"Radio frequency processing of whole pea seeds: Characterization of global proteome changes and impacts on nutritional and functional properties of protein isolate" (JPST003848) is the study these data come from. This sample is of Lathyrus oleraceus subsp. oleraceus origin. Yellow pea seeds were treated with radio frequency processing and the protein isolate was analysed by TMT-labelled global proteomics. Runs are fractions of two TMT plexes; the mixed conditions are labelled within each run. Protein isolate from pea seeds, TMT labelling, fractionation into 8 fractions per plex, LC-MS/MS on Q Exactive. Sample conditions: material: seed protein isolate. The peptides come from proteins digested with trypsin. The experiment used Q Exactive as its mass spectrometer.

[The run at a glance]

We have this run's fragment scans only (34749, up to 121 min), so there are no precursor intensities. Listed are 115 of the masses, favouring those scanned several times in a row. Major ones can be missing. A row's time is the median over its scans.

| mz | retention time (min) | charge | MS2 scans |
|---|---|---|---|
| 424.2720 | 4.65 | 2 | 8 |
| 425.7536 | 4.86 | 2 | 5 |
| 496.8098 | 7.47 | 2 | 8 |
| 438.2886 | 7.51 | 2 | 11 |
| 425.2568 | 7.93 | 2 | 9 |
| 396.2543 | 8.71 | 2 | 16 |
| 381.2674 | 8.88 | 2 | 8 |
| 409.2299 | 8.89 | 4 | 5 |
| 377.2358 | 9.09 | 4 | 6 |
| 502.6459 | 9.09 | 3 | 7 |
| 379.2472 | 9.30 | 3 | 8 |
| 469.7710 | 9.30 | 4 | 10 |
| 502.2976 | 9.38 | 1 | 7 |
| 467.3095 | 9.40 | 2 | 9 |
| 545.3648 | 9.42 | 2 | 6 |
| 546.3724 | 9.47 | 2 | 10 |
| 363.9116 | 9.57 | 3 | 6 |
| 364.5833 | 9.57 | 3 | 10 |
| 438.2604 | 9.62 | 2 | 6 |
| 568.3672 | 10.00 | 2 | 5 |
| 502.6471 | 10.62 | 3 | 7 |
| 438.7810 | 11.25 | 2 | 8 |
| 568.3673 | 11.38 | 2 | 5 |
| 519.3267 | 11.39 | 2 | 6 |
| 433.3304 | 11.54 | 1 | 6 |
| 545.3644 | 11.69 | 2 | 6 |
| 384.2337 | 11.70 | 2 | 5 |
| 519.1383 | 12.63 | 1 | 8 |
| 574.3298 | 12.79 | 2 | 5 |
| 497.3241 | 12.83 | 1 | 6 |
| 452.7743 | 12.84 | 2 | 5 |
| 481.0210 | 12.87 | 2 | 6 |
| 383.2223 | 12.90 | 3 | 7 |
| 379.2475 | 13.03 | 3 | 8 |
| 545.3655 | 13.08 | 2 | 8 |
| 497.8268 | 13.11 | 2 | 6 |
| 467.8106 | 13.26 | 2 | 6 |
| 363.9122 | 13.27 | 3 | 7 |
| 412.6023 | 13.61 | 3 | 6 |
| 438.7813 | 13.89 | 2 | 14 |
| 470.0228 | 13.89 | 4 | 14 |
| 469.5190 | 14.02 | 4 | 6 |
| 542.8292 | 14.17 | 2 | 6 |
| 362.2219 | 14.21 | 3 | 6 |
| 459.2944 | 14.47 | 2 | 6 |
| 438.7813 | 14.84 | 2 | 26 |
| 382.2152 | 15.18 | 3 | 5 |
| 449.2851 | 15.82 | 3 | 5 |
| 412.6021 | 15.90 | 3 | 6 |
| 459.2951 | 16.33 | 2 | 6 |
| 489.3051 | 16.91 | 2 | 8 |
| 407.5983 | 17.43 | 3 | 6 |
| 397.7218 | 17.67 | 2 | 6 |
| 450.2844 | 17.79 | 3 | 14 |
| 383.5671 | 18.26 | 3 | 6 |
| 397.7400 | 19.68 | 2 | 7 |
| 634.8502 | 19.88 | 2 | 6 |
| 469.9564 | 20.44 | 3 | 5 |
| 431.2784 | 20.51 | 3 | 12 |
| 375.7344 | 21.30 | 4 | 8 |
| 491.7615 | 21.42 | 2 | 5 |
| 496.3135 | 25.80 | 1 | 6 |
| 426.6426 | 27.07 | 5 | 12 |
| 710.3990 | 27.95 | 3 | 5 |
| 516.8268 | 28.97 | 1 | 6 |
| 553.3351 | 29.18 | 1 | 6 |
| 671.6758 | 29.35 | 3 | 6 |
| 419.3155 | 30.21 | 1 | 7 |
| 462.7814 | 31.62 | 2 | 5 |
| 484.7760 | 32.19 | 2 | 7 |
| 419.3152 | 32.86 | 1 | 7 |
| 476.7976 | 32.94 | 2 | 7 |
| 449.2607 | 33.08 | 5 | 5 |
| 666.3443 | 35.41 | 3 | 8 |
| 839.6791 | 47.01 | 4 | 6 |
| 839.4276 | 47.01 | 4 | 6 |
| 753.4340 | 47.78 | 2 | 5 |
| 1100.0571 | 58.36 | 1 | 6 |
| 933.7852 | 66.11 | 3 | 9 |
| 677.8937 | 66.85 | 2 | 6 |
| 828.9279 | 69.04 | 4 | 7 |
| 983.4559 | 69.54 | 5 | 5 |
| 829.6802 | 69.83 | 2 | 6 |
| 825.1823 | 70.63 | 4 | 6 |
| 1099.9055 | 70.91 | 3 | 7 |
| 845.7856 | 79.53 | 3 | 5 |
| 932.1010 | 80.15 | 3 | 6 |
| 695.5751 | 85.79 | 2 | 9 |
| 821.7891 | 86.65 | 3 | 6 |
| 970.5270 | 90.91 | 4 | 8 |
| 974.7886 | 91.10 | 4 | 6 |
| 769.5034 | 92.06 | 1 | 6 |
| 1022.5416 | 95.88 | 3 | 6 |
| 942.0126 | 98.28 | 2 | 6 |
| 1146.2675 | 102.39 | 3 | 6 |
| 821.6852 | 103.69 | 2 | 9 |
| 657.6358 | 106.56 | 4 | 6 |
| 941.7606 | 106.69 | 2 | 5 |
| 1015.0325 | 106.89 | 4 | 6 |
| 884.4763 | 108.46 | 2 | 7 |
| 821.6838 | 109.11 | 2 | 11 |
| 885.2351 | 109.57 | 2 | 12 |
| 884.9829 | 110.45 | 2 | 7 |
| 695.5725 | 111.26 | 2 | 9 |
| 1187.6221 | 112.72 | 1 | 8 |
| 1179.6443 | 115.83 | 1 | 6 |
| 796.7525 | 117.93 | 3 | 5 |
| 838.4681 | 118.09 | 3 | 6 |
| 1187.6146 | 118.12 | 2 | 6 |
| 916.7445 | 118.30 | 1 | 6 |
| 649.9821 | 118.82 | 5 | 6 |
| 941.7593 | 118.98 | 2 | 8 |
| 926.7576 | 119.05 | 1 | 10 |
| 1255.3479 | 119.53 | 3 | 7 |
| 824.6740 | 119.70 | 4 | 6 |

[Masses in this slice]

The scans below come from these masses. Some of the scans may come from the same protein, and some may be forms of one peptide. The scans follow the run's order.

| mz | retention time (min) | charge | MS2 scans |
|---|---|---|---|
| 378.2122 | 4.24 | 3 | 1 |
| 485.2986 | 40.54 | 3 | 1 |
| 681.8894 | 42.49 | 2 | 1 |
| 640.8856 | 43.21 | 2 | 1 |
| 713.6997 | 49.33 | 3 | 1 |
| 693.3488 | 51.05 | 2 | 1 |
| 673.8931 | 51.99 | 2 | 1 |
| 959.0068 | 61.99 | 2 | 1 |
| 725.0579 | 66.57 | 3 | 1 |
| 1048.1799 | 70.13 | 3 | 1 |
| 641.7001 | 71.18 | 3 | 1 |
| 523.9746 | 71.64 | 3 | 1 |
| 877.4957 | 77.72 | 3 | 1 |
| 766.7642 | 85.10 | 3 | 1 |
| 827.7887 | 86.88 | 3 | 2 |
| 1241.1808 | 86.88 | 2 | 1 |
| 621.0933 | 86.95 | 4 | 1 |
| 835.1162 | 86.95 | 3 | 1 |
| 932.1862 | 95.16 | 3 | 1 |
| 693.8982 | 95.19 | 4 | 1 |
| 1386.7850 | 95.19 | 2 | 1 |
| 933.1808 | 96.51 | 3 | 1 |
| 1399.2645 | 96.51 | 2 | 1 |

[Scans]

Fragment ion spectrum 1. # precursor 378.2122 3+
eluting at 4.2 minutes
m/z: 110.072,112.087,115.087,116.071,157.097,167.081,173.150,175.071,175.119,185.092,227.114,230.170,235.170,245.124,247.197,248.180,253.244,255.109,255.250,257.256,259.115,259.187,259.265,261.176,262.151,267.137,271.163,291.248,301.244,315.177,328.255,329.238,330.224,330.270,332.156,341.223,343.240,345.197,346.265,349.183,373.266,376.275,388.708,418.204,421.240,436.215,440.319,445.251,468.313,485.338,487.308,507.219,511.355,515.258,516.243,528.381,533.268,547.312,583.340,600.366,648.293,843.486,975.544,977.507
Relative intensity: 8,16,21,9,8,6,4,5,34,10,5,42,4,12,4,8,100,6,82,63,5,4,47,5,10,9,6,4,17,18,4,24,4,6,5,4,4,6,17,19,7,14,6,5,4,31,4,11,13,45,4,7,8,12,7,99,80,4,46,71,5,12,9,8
Matched peaks: y1 +R (175.119), y2 +S (262.151), y3 +S (349.183), y4 +S (436.215), y5 +P (533.268), y5^2 (267.137), y6 +D (648.293), b1 +[TMT6plex]-V (329.238), b2 +R (485.338), b3 +D (600.366), y2-NH3 (245.124), y3-NH3 (332.156), y4-H2O (418.204), y5-H2O (515.258), y5-NH3 (516.243), b2-NH3 (468.313), b3-NH3 (583.340), a1 (301.244), imm R-NH3 (112.087), whole tag (230.170)
Call: [TMT6plex]-VRDPSSSR
Confidence: highly likely, 90%
Not ruled out: none

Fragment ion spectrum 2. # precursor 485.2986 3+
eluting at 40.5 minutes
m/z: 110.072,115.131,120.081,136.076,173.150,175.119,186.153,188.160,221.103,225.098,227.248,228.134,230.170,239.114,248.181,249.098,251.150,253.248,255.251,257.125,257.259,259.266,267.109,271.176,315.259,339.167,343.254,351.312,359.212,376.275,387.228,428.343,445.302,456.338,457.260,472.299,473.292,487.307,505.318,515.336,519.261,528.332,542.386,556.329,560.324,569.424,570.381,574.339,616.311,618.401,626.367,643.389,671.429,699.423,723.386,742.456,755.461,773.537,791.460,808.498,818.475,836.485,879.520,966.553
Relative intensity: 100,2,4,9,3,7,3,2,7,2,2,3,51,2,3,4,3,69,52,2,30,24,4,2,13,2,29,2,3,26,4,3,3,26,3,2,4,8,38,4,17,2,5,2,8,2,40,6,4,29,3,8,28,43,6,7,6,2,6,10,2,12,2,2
Matched peaks: y1 +K[TMT6plex] (376.275), y2 +E (505.318), y3 +L (618.401), y4 +H (755.461), b1 +[TMT6plex]-I (343.254), b2 +I (456.338), b3 +N (570.381), b4 +E (699.423), b5 +H (836.485), y2-H2O (487.307), b5-H2O (818.475), a1 (315.259), a2 (428.343), a3 (542.386), a4 (671.429), int IN (228.134), int EH-CO (239.114), int EH-H2O (249.098), int HL (251.150), int EH (267.109), imm H (110.072), whole tag (230.170)
Call: [TMT6plex]-IINEHLEK[TMT6plex]
Confidence: almost certain, 99%
Not ruled out: none

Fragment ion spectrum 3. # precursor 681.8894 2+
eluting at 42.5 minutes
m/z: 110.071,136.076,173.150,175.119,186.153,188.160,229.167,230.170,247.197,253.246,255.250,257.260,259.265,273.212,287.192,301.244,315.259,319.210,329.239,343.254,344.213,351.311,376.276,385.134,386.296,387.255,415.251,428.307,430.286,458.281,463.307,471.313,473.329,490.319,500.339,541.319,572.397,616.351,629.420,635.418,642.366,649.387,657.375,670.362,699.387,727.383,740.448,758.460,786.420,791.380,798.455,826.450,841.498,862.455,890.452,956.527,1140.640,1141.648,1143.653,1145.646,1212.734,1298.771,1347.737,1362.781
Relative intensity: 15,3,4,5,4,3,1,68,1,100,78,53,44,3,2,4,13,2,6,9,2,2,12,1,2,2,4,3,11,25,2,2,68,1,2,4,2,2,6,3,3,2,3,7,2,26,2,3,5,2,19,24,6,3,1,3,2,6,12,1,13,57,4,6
Matched peaks: y1 +K[TMT6plex] (376.276), y2 +P (473.329), y3 +V (572.397), y4 +G (629.420), y5 +E (758.460), b1 +[TMT6plex]-L (343.254), b2 +D (458.281), b5 +M[Oxidation]EG (791.380), b6 +V (890.452), y5-H2O (740.448), y6-CH4SO (841.498), y7-CH4SO (956.527), b3-CH4SO (541.319), b4-CH4SO (670.362), b5-CH4SO (727.383), b6-CH4SO (826.450), a1 (315.259), a2 (430.286), a6 (862.455), whole tag (230.170)
Call: [TMT6plex]-LDM[Oxidation]EGVPK[TMT6plex]
Confidence: almost certain, 99%
Not ruled out: none

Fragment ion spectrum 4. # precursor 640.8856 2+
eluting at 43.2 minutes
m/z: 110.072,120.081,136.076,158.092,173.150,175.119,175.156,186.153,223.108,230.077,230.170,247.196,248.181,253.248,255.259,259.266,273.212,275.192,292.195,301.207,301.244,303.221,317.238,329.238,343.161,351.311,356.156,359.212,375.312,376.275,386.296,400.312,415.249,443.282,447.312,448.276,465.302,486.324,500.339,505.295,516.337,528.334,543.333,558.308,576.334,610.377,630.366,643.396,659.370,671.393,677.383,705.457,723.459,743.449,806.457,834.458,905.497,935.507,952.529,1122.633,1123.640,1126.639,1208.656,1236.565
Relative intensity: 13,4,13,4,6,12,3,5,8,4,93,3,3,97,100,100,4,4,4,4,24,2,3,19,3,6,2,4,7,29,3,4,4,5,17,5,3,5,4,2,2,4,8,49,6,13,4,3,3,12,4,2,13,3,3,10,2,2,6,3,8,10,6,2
Matched peaks: y1 +K[TMT6plex] (376.275), y2 +A (447.312), y3 +Y (610.377), y4 +I (723.459), y6 +ND (952.529), b1 +[TMT6plex]-V (329.238), b2 +N (443.282), b3 +D (558.308), b4 +I (671.393), b5 +Y (834.458), b6 +A (905.497), y6-NH3 (935.507), a1 (301.244), a4 (643.396), a5 (806.457), int NDI (343.161), imm Y (136.076), whole tag (230.170)
Call: [TMT6plex]-VNDIYAK[TMT6plex]
Confidence: almost certain, 99%
Not ruled out: none

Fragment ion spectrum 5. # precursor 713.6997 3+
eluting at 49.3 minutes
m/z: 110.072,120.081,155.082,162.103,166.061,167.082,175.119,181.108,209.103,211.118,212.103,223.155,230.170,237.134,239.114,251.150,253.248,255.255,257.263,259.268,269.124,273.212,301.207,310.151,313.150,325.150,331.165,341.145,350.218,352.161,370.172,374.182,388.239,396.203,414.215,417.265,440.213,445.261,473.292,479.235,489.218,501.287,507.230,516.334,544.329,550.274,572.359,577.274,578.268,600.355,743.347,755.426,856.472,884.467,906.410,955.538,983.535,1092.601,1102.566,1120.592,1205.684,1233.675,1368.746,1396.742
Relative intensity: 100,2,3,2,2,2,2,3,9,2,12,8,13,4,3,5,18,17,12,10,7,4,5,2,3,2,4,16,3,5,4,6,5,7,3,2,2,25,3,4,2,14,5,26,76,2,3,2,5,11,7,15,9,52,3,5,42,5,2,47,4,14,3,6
Matched peaks: y3 +HAF (374.182), y7 (743.347), y8 +Y (906.410), b1 +[TMT6plex]-A (301.207), b2 +S (388.239), b3 +G (445.261), b4 +V (544.329), b6 +PN (755.426), b7 +E (884.467), b8 +V (983.535), b9 +H (1120.592), b10 +I (1233.675), b11 +Y (1396.742), a1 (273.212), a3 (417.265), a4 (516.334), a7 (856.472), a8 (955.538), a9 (1092.601), a10 (1205.684), a11 (1368.746), int PG (155.082), int HA-CO (181.108), int HA (209.103), int TH-CO (211.118), int PN (212.103), int HI-CO (223.155), int VH (237.134), int TH (239.114), int HI (251.150), int PGN (269.124), int THA (310.151), int PNE (341.145), int VHI (350.218), int PGNT (370.172), int HIY (414.215), int VPNE (440.213), int PGNTH (507.230), int PNEVH (577.274), int PGNTHA (578.268), imm H (110.072), imm F (120.081), whole tag (230.170)
Call: [TMT6plex]-ASGVPNEVHIYPGNTHAF
Confidence: almost certain, 99%
Not ruled out: none

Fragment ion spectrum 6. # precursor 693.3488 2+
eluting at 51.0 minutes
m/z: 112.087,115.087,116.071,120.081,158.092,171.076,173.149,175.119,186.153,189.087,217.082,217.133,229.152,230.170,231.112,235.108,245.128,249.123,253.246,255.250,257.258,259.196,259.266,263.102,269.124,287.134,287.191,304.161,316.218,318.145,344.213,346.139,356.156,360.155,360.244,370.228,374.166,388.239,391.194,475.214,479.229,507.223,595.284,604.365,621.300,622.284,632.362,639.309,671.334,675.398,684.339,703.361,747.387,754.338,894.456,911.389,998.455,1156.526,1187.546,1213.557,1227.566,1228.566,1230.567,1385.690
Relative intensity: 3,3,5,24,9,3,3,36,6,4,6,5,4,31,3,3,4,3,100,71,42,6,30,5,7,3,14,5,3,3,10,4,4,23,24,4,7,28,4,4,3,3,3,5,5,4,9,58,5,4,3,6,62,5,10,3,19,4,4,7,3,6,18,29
Matched peaks: y1 +R (175.119), y2 +E (304.161), y3 +S (391.194), y5 +FT (639.309), y6 +D (754.338), y8 +PF (998.455), b1 +[TMT6plex]-G (287.191), b2 +T (388.239), b4 +PF (632.362), b5 +D (747.387), b6 +F (894.456), y1-NH3 (158.092), y2-NH3 (287.134), y3-NH3 (374.166), y4-NH3 (475.214), y5-H2O (621.300), y5-NH3 (622.284), b2-H2O (370.228), a1 (259.196), a2 (360.244), a4 (604.365), precursor-H2O^2 (684.339), precursor (1385.690), int TS-H2O (171.076), int TS (189.087), int SE (217.082), int PF-CO (217.133), int FT-H2O (231.112), int FD-CO (235.108), int PF (245.128), int FT (249.123), int FD (263.102), int PFD (360.155), int PFDF (507.223), imm R-NH3 (112.087), imm F (120.081), whole tag (230.170)
Call: [TMT6plex]-GTPFDFTSER
Confidence: almost certain, 99%
Not ruled out: none

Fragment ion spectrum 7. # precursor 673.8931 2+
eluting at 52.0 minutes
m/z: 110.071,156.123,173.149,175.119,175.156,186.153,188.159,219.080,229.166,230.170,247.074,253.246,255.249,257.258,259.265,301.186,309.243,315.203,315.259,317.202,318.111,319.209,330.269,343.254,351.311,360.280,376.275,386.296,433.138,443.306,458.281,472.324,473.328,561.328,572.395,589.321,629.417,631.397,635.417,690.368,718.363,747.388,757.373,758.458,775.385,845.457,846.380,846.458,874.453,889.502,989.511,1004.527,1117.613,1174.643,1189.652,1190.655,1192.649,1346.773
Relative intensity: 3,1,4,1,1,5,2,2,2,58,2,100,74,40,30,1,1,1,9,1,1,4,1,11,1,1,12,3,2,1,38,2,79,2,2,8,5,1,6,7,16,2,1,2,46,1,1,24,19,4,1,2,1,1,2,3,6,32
Against scan 3, the neutral mass is about 15.99 Da lighter. Recurring here: that scan's b1, b2, y1, y2, y3, y4 and y5. Moved by the same mass: scan 3's b5 to 775.385, b6 to 874.453.
Matched peaks: y1 +K[TMT6plex] (376.275), y2 +P (473.328), y3 +V (572.395), y4 +G (629.417), y5 +E (758.458), y6 +M (889.502), y7 +D (1004.527), b1 +[TMT6plex]-L (343.254), b2 +D (458.281), b3 +M (589.321), b4 +E (718.363), b5 +G (775.385), b6 +V (874.453), b5-H2O (757.373), a1 (315.259), a3 (561.328), a4 (690.368), a5 (747.388), a6 (846.458), precursor (1346.773), int MEG (318.111), int DMEG (433.138), whole tag (230.170)
Call: [TMT6plex]-LDMEGVPK[TMT6plex]
Confidence: almost certain, 99%
Not ruled out: none

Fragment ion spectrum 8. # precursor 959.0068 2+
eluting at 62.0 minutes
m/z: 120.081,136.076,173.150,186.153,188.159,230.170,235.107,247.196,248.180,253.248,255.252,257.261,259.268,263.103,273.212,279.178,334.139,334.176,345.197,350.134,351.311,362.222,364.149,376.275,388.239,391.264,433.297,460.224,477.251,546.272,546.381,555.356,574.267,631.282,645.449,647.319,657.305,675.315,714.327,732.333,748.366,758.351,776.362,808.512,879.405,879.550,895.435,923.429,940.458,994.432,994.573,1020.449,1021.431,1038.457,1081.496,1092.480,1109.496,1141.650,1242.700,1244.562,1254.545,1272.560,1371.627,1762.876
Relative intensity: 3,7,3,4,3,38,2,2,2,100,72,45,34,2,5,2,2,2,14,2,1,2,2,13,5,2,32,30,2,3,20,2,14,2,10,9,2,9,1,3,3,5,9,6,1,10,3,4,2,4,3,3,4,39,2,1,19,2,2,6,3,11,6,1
Matched peaks: y1 +K[TMT6plex] (376.275), y2 +G (433.297), y3 +I (546.381), y4 +V (645.449), y5 +Y (808.512), y6 +A (879.550), y7 +D (994.573), y8 +F (1141.650), y9 +T (1242.700), b1 +[TMT6plex]-D (345.197), b2 +D (460.224), b3 +N (574.267), b4 +T (675.315), b5 +T (776.362), b6 +F (923.429), b7 +D (1038.457), b8 +A (1109.496), b9 +Y (1272.560), b10 +V (1371.627), b4-H2O (657.305), b5-H2O (758.351), b7-H2O (1020.449), b7-NH3 (1021.431), b9-H2O (1254.545), a3 (546.272), a4 (647.319), a5 (748.366), a6 (895.435), a8 (1081.496), a9 (1244.562), int AY (235.107), int FD (263.103), int FDA (334.139), int AYV (334.176), int DAY (350.134), int TFD (364.149), imm F (120.081), imm Y (136.076), whole tag (230.170)
Call: [TMT6plex]-DDNTTFDAYVIGK[TMT6plex]
Confidence: almost certain, 99%
Not ruled out: none

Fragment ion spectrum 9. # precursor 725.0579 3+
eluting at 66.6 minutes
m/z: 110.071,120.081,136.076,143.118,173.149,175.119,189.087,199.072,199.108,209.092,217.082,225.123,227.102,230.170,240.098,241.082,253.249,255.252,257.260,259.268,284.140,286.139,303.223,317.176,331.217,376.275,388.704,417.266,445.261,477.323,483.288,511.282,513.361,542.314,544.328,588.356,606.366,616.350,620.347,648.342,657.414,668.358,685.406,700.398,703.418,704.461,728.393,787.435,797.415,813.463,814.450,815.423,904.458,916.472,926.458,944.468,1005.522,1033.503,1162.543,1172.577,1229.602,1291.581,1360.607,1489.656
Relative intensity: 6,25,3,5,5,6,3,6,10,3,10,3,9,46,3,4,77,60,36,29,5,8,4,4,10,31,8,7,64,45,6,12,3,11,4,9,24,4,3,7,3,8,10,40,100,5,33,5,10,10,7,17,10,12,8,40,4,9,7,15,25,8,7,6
Matched peaks: y1 +K[TMT6plex] (376.275), y2 +T (477.323), y3 +E (606.366), y4 +P (703.418), b1 +[TMT6plex]-T (331.217), b2 +N (445.261), b3 +P (542.314), b4 +W (728.393), b5 +S (815.423), b6 +E (944.468), b8 +LD (1172.577), b9 +G (1229.602), y3-H2O (588.356), y4-H2O (685.406), y5-H2O (813.463), y5-NH3 (814.450), b5-H2O (797.415), b6-H2O (926.458), a1 (303.223), a2 (417.266), a4 (700.398), a5 (787.435), a6 (916.472), int SE-CO (189.087), int SE-H2O (199.072), int PE-CO (199.108), int PE-H2O (209.092), int SE (217.082), int PE (227.102), int PW (284.140), int LDG (286.139), whole tag (230.170)
Call: [TMT6plex]-TNPWSELDGLQPETK[TMT6plex]
Confidence: almost certain, 99%
Not ruled out: none

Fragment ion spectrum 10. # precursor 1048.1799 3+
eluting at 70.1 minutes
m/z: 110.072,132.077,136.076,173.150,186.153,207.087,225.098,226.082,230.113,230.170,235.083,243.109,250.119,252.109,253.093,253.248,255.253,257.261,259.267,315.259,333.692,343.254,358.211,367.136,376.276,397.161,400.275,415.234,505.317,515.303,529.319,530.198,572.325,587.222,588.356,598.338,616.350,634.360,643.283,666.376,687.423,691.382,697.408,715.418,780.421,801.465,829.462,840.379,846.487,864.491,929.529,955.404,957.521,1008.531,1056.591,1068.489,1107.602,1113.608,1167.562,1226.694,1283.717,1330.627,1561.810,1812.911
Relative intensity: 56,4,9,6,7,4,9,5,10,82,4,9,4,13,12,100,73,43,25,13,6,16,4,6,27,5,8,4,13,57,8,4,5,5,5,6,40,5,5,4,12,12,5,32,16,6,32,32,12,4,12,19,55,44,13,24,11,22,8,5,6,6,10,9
Matched peaks: y1 +K[+229.1629] (376.276), y2 +E (505.317), y3 +E (634.360), y4 +G (691.382), y5 +C[+45.9877] (840.379), y6 +D (955.404), y7 +L (1068.489), y8 +V (1167.562), y9 +Y (1330.627), b1 +[+229.1629]-I (343.254), b2 +G (400.275), b3 +D (515.303), b4 +T (616.350), b5 +V (715.418), b6 +N (829.462), b7 +Q (957.521), b8 +V (1056.591), b9 +G (1113.608), b10 +L (1226.694), b11 +G (1283.717), b13 +YD (1561.810), b15 +HN (1812.911), b4-H2O (598.338), b5-H2O (697.408), a1 (315.259), a4 (588.356), a5 (687.423), a6 (801.465), a7 (929.529), int DH-CO (225.098), int NQ (243.109), int HN (252.109), int DH (253.093), int DHN (367.136), int YDHN (530.198), imm H (110.072), imm Y (136.076), whole tag (230.170)
Call: [+229.1629]-IGDTVNQVGLGYDHNYVLDC[+45.9877]GEEK[+229.1629]
Confidence: highly likely, 90%
Not ruled out: none

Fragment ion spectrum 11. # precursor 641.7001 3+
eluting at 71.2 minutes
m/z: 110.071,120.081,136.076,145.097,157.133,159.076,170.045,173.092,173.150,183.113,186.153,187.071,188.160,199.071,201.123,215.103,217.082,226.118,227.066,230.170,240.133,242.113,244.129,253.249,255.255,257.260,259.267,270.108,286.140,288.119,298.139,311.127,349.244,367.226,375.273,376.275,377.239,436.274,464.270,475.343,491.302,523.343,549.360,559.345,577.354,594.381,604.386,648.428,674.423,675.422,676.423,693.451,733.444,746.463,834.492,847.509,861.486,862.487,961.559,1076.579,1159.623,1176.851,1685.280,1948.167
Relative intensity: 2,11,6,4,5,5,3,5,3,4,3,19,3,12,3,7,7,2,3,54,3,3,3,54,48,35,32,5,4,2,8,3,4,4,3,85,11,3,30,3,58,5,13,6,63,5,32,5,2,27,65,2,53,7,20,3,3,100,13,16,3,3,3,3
Matched peaks: y1 +K[TMT6plex] (376.275), y2 +D (491.302), y3 +I (604.386), y4 +A (675.422), y5 +A (746.463), y6 +T (847.509), b1 +[TMT6plex]-F (377.239), b2 +S (464.270), b3 +L (577.354), b4 +V (676.423), b5 +G (733.444), b6 +E (862.487), b7 +V (961.559), b8 +D (1076.579), b3-H2O (559.345), b9-H2O (1159.623), a1 (349.244), a2 (436.274), a3 (549.360), a4 (648.428), a6 (834.492), int TA-CO (145.097), int GE-CO (159.076), int TA (173.092), int SL-H2O (183.113), int GE (187.071), int DT-H2O (199.071), int SL (201.123), int VD (215.103), int DT (217.082), int TAA-H2O (226.118), int TAA (244.129), int DTA-H2O (270.108), int VGE (286.140), int DTA (288.119), imm F (120.081), whole tag (230.170)
Call: [TMT6plex]-FSLVGEVDTAAIDK[TMT6plex]
Confidence: almost certain, 99%
Not ruled out: none

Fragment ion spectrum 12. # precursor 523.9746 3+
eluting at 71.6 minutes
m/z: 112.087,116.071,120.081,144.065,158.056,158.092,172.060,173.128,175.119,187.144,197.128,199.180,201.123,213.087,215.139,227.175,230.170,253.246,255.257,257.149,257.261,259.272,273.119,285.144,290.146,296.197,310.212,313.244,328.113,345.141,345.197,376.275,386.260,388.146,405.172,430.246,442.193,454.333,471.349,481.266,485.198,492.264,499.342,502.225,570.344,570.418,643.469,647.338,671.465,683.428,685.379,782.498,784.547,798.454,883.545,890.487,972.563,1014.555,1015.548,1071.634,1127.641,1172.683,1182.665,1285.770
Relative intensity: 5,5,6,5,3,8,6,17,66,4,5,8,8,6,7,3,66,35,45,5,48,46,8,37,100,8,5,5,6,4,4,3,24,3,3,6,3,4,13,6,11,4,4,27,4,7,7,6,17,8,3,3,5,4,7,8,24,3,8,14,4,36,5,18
Matched peaks: nothing assigned
Call: no confident match

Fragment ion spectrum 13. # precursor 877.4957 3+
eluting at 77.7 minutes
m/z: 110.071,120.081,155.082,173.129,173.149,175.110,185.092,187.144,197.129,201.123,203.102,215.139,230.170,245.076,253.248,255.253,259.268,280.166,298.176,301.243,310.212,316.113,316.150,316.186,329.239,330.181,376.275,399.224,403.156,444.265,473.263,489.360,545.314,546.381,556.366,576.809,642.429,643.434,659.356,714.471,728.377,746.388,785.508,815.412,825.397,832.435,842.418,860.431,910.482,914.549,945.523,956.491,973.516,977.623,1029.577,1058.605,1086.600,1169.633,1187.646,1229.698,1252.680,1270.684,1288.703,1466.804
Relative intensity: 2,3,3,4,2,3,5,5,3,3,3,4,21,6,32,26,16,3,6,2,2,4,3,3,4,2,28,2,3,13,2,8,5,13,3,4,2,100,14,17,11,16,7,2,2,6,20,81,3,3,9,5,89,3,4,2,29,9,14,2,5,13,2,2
Matched peaks: y1 +K[TMT6plex] (376.275), y2 +L (489.360), y3 +G (546.381), y4 +P (643.434), y5 +A (714.471), y6 +A (785.508), y7 +E (914.549), y8 +D (1029.577), y10 +TV (1229.698), b1 +[TMT6plex]-V (329.239), b2 +D (444.265), b3 +T (545.314), b4 +N (659.356), b5 +S (746.388), b6 +N (860.431), b7 +L (973.516), b8 +L (1086.600), b9 +T (1187.646), b10 +T (1288.703), b5-H2O (728.377), b6-H2O (842.418), b7-NH3 (956.491), b9-H2O (1169.633), b10-H2O (1270.684), a1 (301.243), a6 (832.435), a7 (945.523), a8 (1058.605), int PG (155.082), int TV-CO (173.129), int TT-H2O (185.092), int LT-CO (187.144), int LT-H2O (197.129), int TV (201.123), int TT (203.102), int LT (215.139), int DE (245.076), int LTT-H2O (298.176), int DEA (316.113), int TVD (316.150), int LTT (316.186), whole tag (230.170)
Call: [TMT6plex]-VDTNSNLLTTITVDEAAPGLK[TMT6plex]
Confidence: almost certain, 99%
Not ruled out: none

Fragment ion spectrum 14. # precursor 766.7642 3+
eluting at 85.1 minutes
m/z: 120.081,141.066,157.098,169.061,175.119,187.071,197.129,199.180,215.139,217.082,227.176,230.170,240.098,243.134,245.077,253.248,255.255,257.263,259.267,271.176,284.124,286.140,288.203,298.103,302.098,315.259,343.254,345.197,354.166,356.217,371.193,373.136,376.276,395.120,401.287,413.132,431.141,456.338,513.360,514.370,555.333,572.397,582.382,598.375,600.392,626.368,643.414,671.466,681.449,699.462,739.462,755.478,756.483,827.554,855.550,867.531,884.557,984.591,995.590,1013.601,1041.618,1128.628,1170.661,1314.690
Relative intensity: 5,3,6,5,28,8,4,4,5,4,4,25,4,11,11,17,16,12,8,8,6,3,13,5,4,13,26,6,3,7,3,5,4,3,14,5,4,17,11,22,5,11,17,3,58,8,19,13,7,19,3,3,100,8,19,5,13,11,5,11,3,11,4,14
Matched peaks: y1 +R (175.119), y2 +L (288.203), y3 +L (401.287), y4 +L (514.370), y5 +E (643.414), y7 +QI (884.557), y8 +E (1013.601), y9 +D (1128.628), y11 +GE (1314.690), b1 +[TMT6plex]-I (343.254), b2 +L (456.338), b3 +G (513.360), b4 +S (600.392), b5 +V (699.462), b6 +G (756.483), b7 +V (855.550), b8 +E (984.591), b9 +G (1041.618), b10 +E (1170.661), y2-NH3 (271.176), y7-NH3 (867.531), y8-H2O (995.590), b4-H2O (582.382), b5-H2O (681.449), a1 (315.259), a4 (572.397), a5 (671.466), a7 (827.554), int VG (157.098), int EG-H2O (169.061), int EG (187.071), int LL-CO (199.180), int IE-CO (215.139), int ED-CO (217.082), int LL (227.176), int IE (243.134), int ED (245.077), int GVE (286.140), int GED (302.098), int IEL (356.217), int EQI (371.193), int DEQ (373.136), int EGED (431.141), whole tag (230.170)
Call: [TMT6plex]-ILGSVGVEGEDEQIELLLR
Confidence: almost certain, 99%
Not ruled out: none

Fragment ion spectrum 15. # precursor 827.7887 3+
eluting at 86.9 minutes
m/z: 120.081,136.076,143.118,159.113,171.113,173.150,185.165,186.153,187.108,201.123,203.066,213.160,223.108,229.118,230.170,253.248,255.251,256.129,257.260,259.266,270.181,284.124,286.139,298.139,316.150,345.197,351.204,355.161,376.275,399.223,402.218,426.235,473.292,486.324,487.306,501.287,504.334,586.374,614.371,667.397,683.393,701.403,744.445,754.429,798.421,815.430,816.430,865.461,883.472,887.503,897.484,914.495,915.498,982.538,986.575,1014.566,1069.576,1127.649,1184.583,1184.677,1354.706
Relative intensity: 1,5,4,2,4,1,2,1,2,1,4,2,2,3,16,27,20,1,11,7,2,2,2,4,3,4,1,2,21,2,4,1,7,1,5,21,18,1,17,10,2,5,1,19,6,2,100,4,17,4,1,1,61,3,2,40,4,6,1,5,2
Matched peaks: y1 +K[TMT6plex] (376.275), y2 +Q (504.334), y3 +Y (667.397), y4 +S (754.429), y5 +E (883.472), y6 +V (982.538), y7 +S (1069.576), y10 +GLD (1354.706), b1 +[TMT6plex]-D (345.197), b2 +G (402.218), b3 +V (501.287), b4 +L (614.371), b5 +S (701.403), b6 +D (816.430), b7 +V (915.498), b8 +V (1014.566), b9 +L (1127.649), b10 +G (1184.677), y2-H2O (486.324), y2-NH3 (487.306), y5-H2O (865.461), b5-H2O (683.393), b6-H2O (798.421), b7-H2O (897.484), a3 (473.292), a4 (586.374), a7 (887.503), a8 (986.575), int LG-CO (143.118), int SV-CO (159.113), int LG (171.113), int VL-CO (185.165), int SV (187.108), int LS (201.123), int SD (203.066), int VL (213.160), int LD (229.118), int GVL (270.181), int GLD (286.139), int LSD-H2O (298.139), int LSD (316.150), int LGLD (399.223), imm Y (136.076), whole tag (230.170)
Call: [TMT6plex]-DGVLSDVVLGLDSVESYQK[TMT6plex]
Confidence: almost certain, 99%
Not ruled out: none

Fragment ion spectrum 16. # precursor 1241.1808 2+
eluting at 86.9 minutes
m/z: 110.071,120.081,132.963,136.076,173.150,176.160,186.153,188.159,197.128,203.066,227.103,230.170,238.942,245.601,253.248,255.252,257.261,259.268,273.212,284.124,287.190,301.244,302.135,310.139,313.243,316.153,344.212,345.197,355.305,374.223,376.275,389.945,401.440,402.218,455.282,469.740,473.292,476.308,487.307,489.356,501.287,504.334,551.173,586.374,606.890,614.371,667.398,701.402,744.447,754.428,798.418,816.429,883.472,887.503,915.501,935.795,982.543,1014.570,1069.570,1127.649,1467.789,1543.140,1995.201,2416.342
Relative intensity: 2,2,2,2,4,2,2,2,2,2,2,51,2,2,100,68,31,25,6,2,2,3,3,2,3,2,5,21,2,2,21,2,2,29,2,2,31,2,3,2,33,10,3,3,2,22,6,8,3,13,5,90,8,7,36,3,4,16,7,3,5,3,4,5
The same neutral mass as scan 15, at another charge and at about the same time. The peaks in common include that scan's b9, y1, y2, y3, y4, y5, y6 and y7.
Matched peaks: y1 +K[TMT6plex] (376.275), y2 +Q (504.334), y3 +Y (667.398), y4 +S (754.428), y5 +E (883.472), y6 +V (982.543), y7 +S (1069.570), y11 (1467.789), b1 +[TMT6plex]-D (345.197), b2 +G (402.218), b3 +V (501.287), b4 +L (614.371), b5 +S (701.402), b6 +D (816.429), b7 +V (915.501), b8 +V (1014.570), b9 +L (1127.649), y2-NH3 (487.307), b6-H2O (798.418), a2 (374.223), a3 (473.292), a4 (586.374), a7 (887.503), int SD (203.066), int SDV-H2O (284.124), int SDV (302.135), int LSD (316.153), imm Y (136.076), whole tag (230.170)
Call: [TMT6plex]-DGVLSDVVLGLDSVESYQK[TMT6plex]
Confidence: almost certain, 99%
Not ruled out: none

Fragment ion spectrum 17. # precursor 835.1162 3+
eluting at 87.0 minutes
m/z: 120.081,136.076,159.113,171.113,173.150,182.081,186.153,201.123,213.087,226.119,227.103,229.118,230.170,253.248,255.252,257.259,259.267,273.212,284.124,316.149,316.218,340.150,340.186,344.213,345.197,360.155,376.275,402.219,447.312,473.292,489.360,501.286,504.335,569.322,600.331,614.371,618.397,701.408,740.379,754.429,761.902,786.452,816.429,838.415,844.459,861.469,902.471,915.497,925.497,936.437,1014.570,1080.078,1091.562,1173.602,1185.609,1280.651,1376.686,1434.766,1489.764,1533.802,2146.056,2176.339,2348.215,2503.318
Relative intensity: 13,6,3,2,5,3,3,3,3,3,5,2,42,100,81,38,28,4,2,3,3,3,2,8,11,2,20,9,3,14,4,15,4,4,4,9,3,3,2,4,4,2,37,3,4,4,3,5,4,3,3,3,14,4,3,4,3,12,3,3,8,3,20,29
Relative to scan 16, this peptide measures about 21.98 Da heavier. Recurring here: that scan's b4, b5, b6, b7, b8, y1, y2 and y4. Moved by the same mass: that scan's y11 to 1489.764.
Matched peaks: y1 +K[TMT6plex] (376.275), y2 +Q (504.335), y4 +SY (754.429), y10 (1376.686), y11 +L (1489.764), y13^2 +VV (844.459), y18^2 (1080.078), b1 +[TMT6plex]-D (345.197), b2 +G (402.219), b3 +V (501.286), b4 +L (614.371), b5 +S (701.408), b6 +D (816.429), b7 +V (915.497), b8 +V (1014.570), b12 (1434.766), a3 (473.292), precursor (2503.318), int LSD (316.149), imm Y (136.076), whole tag (230.170)
Call: [TMT6plex]-DGVLSDVVLGLDSVESYQK[TMT6plex] + a sodium ion in place of a proton (+21.982 Da) (site open)
Confidence: highly likely, 90%
Not ruled out: none

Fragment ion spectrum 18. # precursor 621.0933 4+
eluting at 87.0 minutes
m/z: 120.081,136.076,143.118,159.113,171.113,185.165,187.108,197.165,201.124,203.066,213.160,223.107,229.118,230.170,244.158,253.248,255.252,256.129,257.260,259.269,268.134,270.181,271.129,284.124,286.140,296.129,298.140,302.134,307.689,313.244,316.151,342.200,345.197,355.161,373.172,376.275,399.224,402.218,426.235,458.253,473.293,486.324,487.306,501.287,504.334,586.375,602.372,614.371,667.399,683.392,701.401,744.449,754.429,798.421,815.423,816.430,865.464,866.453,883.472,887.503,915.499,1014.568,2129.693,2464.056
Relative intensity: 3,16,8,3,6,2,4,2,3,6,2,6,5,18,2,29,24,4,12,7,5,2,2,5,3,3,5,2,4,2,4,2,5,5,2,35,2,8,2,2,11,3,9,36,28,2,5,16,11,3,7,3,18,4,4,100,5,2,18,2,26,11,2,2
Same neutral mass as scan 15, in a different charge state and at about the same time. Recurring here: scan 15's b6, b7, b8, y1, y2, y3, y4 and y5.
Matched peaks: y1 +K[TMT6plex] (376.275), y2 +Q (504.334), y3 +Y (667.399), y4 +S (754.429), y5 +E (883.472), b1 +[TMT6plex]-D (345.197), b2 +G (402.218), b3 +V (501.287), b4 +L (614.371), b5 +S (701.401), b6 +D (816.430), b7 +V (915.499), b8 +V (1014.568), y2-H2O (486.324), y2-NH3 (487.306), y2-NH3^2 (244.158), y5-H2O (865.464), y5-NH3 (866.453), b5-H2O (683.392), b6-H2O (798.421), a3 (473.293), a4 (586.375), a7 (887.503), int LG-CO (143.118), int SV-CO (159.113), int LG (171.113), int VL-CO (185.165), int SV (187.108), int LS (201.124), int SD (203.066), int VL (213.160), int LD (229.118), int GVL (270.181), int SDV-H2O (284.124), int GLD (286.140), int LSD-H2O (298.140), int SDV (302.134), int LSD (316.151), int GLDS (373.172), int LGLD (399.224), imm Y (136.076), whole tag (230.170)
Call: [TMT6plex]-DGVLSDVVLGLDSVESYQK[TMT6plex]
Confidence: almost certain, 99%
Not ruled out: none

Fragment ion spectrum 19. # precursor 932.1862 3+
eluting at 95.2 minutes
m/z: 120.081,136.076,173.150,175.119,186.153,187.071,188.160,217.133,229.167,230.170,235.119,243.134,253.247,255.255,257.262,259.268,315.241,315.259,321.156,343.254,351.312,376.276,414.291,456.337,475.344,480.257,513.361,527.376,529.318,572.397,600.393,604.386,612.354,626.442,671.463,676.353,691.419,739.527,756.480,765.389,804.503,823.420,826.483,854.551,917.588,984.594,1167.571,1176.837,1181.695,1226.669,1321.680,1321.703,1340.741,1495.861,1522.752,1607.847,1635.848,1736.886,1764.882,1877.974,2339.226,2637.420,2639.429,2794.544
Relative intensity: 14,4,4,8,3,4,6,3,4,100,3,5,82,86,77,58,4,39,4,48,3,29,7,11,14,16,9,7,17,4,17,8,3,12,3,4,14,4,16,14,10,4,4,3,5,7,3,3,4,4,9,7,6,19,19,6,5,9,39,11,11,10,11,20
Matched peaks: y1 +K[TMT6plex] (376.276), y2 +V (475.344), y3 +E (604.386), y4 +S (691.419), y5 +L (804.503), y6 +L (917.588), y20 (2339.226), b1 +[TMT6plex]-I (343.254), b2 +L (456.337), b3 +G (513.361), b4 +S (600.393), b6 +VG (756.480), b8 +VE (984.594), b11 +AE[Cation:Na]D (1321.680), b13 +SN (1522.752), b14 +I (1635.848), b15 +E (1764.882), b16 +L (1877.974), a1 (315.259), a4 (572.397), a14 (1607.847), a15 (1736.886), precursor (2794.544), whole tag (230.170)
Call: [TMT6plex]-ILGSVGVEAEDSNIELLLSEVK[TMT6plex], carrying a sodium ion in place of a proton (+21.982 Da) at an undetermined site
Confidence: highly likely, 90%
Not ruled out: none

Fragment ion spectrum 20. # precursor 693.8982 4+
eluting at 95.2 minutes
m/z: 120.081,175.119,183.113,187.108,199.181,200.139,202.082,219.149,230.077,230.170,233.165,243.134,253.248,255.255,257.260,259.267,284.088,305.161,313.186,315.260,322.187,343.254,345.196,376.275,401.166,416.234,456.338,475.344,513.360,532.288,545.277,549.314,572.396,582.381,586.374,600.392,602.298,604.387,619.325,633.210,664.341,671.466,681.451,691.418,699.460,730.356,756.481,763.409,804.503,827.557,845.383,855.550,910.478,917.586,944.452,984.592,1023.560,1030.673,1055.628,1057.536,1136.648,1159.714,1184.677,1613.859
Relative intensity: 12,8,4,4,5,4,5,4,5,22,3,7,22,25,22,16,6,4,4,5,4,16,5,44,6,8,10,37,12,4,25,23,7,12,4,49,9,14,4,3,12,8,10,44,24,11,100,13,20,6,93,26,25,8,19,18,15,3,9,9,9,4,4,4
Compared with scan 19, this peptide measures about 21.97 Da lighter. Recurring here: that scan's b6, b8, y1, y2, y3, y4, y5 and y6. Moved by the same mass: scan 19's b14 to 1613.859.
Matched peaks: y1 +K[TMT6plex] (376.275), y2 +V (475.344), y3 +E (604.387), y4 +S (691.418), y5 +L (804.503), y6 +L (917.586), y7 +L (1030.673), y8 +E (1159.714), b1 +[TMT6plex]-I (343.254), b2 +L (456.338), b3 +G (513.360), b4 +S (600.392), b5 +V (699.460), b6 +G (756.481), b7 +V (855.550), b8 +E (984.592), b9 +A (1055.628), b10 +E (1184.677), b14 (1613.859), y3-H2O (586.374), b4-H2O (582.381), b5-H2O (681.451), a1 (315.260), a4 (572.396), a5 (671.466), a7 (827.557), int SV (187.108), int SN (202.082), int IE (243.134), whole tag (230.170)
Call: [TMT6plex]-ILGSVGVEAEDSNIELLLSEVK[TMT6plex]
Confidence: almost certain, 99%
Not ruled out: none
Probable co-eluting peptide: [TMT6plex]-DAEGQDVLLFVDNIFR, charge 3, m/z 694.04; its peaks: y1 (175.119), y2 (322.187), b2 (416.234), b3 (545.277), y4 (549.314), b4 (602.298), y5 (664.341), b5 (730.356), y6 (763.409), b6 (845.383), y7 (910.478), b7 (944.452), y8 (1023.560), b8 (1057.536), y9 (1136.648)

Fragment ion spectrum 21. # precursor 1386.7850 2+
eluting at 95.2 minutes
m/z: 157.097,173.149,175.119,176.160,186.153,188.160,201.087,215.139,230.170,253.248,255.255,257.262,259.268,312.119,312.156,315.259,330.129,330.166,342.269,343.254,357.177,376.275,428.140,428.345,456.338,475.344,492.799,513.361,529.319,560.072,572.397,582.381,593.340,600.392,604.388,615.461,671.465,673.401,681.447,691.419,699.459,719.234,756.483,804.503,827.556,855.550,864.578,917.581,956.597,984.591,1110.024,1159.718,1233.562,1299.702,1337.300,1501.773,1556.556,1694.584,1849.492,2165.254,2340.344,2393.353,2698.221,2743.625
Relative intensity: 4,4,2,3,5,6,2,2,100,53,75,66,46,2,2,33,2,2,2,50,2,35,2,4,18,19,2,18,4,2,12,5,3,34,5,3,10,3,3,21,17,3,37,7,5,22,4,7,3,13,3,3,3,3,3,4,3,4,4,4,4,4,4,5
The same neutral mass as scan 20, at another charge and at about the same time. Recurring here: scan 20's b8, y1, y2, y3, y4, y5, y6 and y8.
Matched peaks: y1 +K[TMT6plex] (376.275), y2 +V (475.344), y3 +E (604.388), y4 +S (691.419), y5 +L (804.503), y6 +L (917.581), y8 +EL (1159.718), b1 +[TMT6plex]-I (343.254), b2 +L (456.338), b3 +G (513.361), b4 +S (600.392), b5 +V (699.459), b6 +G (756.483), b7 +V (855.550), b8 +E (984.591), b11 +AED (1299.702), y4-H2O (673.401), b4-H2O (582.381), b5-H2O (681.447), a1 (315.259), a2 (428.345), a4 (572.397), a5 (671.465), a7 (827.556), a8 (956.597), int VG (157.097), int EA (201.087), int EAE-H2O (312.119), int LSE-H2O (312.156), int EAE (330.129), int LSE (330.166), int NIE (357.177), whole tag (230.170)
Call: [TMT6plex]-ILGSVGVEAEDSNIELLLSEVK[TMT6plex]
Confidence: almost certain, 99%
Not ruled out: none

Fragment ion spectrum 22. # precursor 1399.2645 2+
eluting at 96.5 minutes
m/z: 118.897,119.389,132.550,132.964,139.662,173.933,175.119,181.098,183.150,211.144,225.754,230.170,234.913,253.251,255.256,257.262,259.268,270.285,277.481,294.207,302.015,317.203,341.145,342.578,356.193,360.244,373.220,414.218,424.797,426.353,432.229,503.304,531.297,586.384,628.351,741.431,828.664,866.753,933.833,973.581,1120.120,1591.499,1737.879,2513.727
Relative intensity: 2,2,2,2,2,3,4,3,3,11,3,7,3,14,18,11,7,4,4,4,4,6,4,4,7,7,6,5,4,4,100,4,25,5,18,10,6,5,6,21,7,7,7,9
Matched peaks: y1 +R (175.119), y3 +PT (373.220), y9 (973.581), b1 +[TMT6plex]-S (317.203), b2 +D (432.229), b3 +V (531.297), b4 +P (628.351), b5 +I (741.431), y3-NH3 (356.193), b2-H2O (414.218), a3 (503.304), int PI-CO (183.150), int PI (211.144), int PNE (341.145), whole tag (230.170)
Call: [TMT6plex]-SDVPIITPNELTEADGLLLGFPTR
Confidence: highly likely, 90%
Not ruled out: none

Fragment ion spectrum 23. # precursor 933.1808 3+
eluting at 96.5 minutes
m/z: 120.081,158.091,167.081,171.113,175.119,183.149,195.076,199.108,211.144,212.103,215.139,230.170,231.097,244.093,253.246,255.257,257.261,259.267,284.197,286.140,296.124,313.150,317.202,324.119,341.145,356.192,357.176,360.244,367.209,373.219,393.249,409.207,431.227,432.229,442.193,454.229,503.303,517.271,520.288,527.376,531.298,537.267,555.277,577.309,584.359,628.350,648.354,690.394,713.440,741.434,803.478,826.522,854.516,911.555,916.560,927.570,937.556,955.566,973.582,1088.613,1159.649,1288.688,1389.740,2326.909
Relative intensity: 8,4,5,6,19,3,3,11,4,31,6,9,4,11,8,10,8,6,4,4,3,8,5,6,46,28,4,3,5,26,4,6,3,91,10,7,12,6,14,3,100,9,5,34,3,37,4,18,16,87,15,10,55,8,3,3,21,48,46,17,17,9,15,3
Same neutral mass as scan 22, in a different charge state and at about the same time. The peaks in common include scan 22's b1, b2, b3, b4, b5, y1, y3 and y9.
Matched peaks: y1 +R (175.119), y3 +PT (373.219), y4 +F (520.288), y5 +G (577.309), y6 +L (690.394), y7 +L (803.478), y8 +L (916.560), y9 +G (973.582), y10 +D (1088.613), y11 +A (1159.649), y12 +E (1288.688), y13 +T (1389.740), b1 +[TMT6plex]-S (317.202), b2 +D (432.229), b3 +V (531.298), b4 +P (628.350), b5 +I (741.434), b6 +I (854.516), b7 +T (955.566), y1-NH3 (158.091), y3-NH3 (356.192), b7-H2O (937.556), a3 (503.303), a5 (713.440), a6 (826.522), a7 (927.570), int GL (171.113), int PI-CO (183.149), int TP (199.108), int PI (211.144), int PN (212.103), int IT (215.139), int TE (231.097), int NE (244.093), int GLL (284.197), int DGL (286.140), int TPN (313.150), int PNE (341.145), int NEL (357.176), int TPNE (442.193), int PNEL (454.229), int PNELT (555.277), imm F (120.081), whole tag (230.170)
Call: [TMT6plex]-SDVPIITPNELTEADGLLLGFPTR
Confidence: almost certain, 99%
Not ruled out: none

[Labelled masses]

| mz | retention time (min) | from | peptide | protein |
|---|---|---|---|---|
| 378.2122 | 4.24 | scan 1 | [TMT6plex]-VRDPSSSR | Aldose 1-epimerase (A0A9D4YN18) |
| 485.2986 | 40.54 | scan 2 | [TMT6plex]-IINEHLEK[TMT6plex] | Methylenetetrahydrofolate reductase (A0A9D5A4J3) |
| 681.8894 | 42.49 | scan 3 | [TMT6plex]-LDM[Oxidation]EGVPK[TMT6plex] | Aldose 1-epimerase (A0A9D4YN18) |
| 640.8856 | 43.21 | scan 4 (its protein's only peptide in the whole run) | [TMT6plex]-VNDIYAK[TMT6plex] | Uncharacterized protein (A0A9D5AJ66) (rests on one peptide) |
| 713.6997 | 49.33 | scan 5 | [TMT6plex]-ASGVPNEVHIYPGNTHAF | Dienelactone hydrolase domain-containing protein (A0A9D4VWR4) |
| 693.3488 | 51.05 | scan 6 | [TMT6plex]-GTPFDFTSER | Aldose 1-epimerase (A0A9D4YN18) |
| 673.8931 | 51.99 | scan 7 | [TMT6plex]-LDMEGVPK[TMT6plex] | Aldose 1-epimerase (A0A9D4YN18) |
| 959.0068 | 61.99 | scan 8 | [TMT6plex]-DDNTTFDAYVIGK[TMT6plex] | Dienelactone hydrolase domain-containing protein (A0A9D4VWR4) |
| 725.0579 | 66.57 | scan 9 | [TMT6plex]-TNPWSELDGLQPETK[TMT6plex] | Methylenetetrahydrofolate reductase (A0A9D5A4J3) |
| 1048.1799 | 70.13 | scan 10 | [+229.1629]-IGDTVNQVGLGYDHNYVLDC[+45.9877]GEEK[+229.1629] | Aldose 1-epimerase (A0A9D4YN18) |
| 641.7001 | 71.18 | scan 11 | [TMT6plex]-FSLVGEVDTAAIDK[TMT6plex] | Uncharacterized protein (A0A9D4XIS5) |
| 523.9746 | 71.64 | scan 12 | not assigned | - |
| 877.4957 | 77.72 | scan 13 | [TMT6plex]-VDTNSNLLTTITVDEAAPGLK[TMT6plex] | Uncharacterized protein (A0A9D4XIS5) |
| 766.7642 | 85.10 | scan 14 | [TMT6plex]-ILGSVGVEGEDEQIELLLR | a variant or close relative of Uncharacterized protein (A0A9D5AMG1) |
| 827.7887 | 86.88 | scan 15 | [TMT6plex]-DGVLSDVVLGLDSVESYQK[TMT6plex] | Aldose 1-epimerase (A0A9D4YN18) |
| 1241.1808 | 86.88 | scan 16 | [TMT6plex]-DGVLSDVVLGLDSVESYQK[TMT6plex] | Aldose 1-epimerase (A0A9D4YN18) |
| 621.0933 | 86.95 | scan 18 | [TMT6plex]-DGVLSDVVLGLDSVESYQK[TMT6plex] | Aldose 1-epimerase (A0A9D4YN18) |
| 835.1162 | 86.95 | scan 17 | [TMT6plex]-DGVLSDVVLGLDSVESYQK[TMT6plex] + a sodium ion in place of a proton (+21.982 Da) (site open) | Aldose 1-epimerase (A0A9D4YN18) |
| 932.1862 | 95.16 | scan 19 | [TMT6plex]-ILGSVGVEAEDSNIELLLSEVK[TMT6plex] with a sodium ion in place of a proton (+21.982 Da); the site is not settled | Uncharacterized protein (A0A9D5AMG1) |
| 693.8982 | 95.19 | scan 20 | [TMT6plex]-ILGSVGVEAEDSNIELLLSEVK[TMT6plex] | Uncharacterized protein (A0A9D5AMG1) |
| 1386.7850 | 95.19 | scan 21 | [TMT6plex]-ILGSVGVEAEDSNIELLLSEVK[TMT6plex] | Uncharacterized protein (A0A9D5AMG1) |
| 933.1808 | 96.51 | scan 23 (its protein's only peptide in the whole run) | [TMT6plex]-SDVPIITPNELTEADGLLLGFPTR | NAD(P)H dehydrogenase (quinone) (A0A9D4VPG2) (rests on one peptide) |
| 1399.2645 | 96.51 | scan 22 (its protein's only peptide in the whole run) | [TMT6plex]-SDVPIITPNELTEADGLLLGFPTR | NAD(P)H dehydrogenase (quinone) (A0A9D4VPG2) (rests on one peptide) |

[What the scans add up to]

- Scans 1, 3, 6, 7, 10, 15, 16, 17 and 18: 5 peptides of Aldose 1-epimerase (KIW84_010805, A0A9D4YN18). These scans cover residues 38-56, 150-157, 211-220, 222-245 and 254-261 of its 335 residues.
- Scans 2 and 9: 2 peptides of Methylenetetrahydrofolate reductase (KIW84_063214, A0A9D5A4J3). These scans cover residues 409-431 of its 595 residues.
- Scans 5 and 8: 2 peptides of Dienelactone hydrolase domain-containing protein (KIW84_075466, A0A9D4VWR4). These scans cover residues 47-59 and 216-233 of its 274 residues.
- Scans 11 and 13: 2 peptides of Uncharacterized protein (KIW84_043896, A0A9D4XIS5). These scans cover residues 71-91 and 251-264 of its 276 residues.
- Scans 14, 19, 20 and 21: 2 peptides of Uncharacterized protein (KIW84_057178, A0A9D5AMG1) or of its close relatives.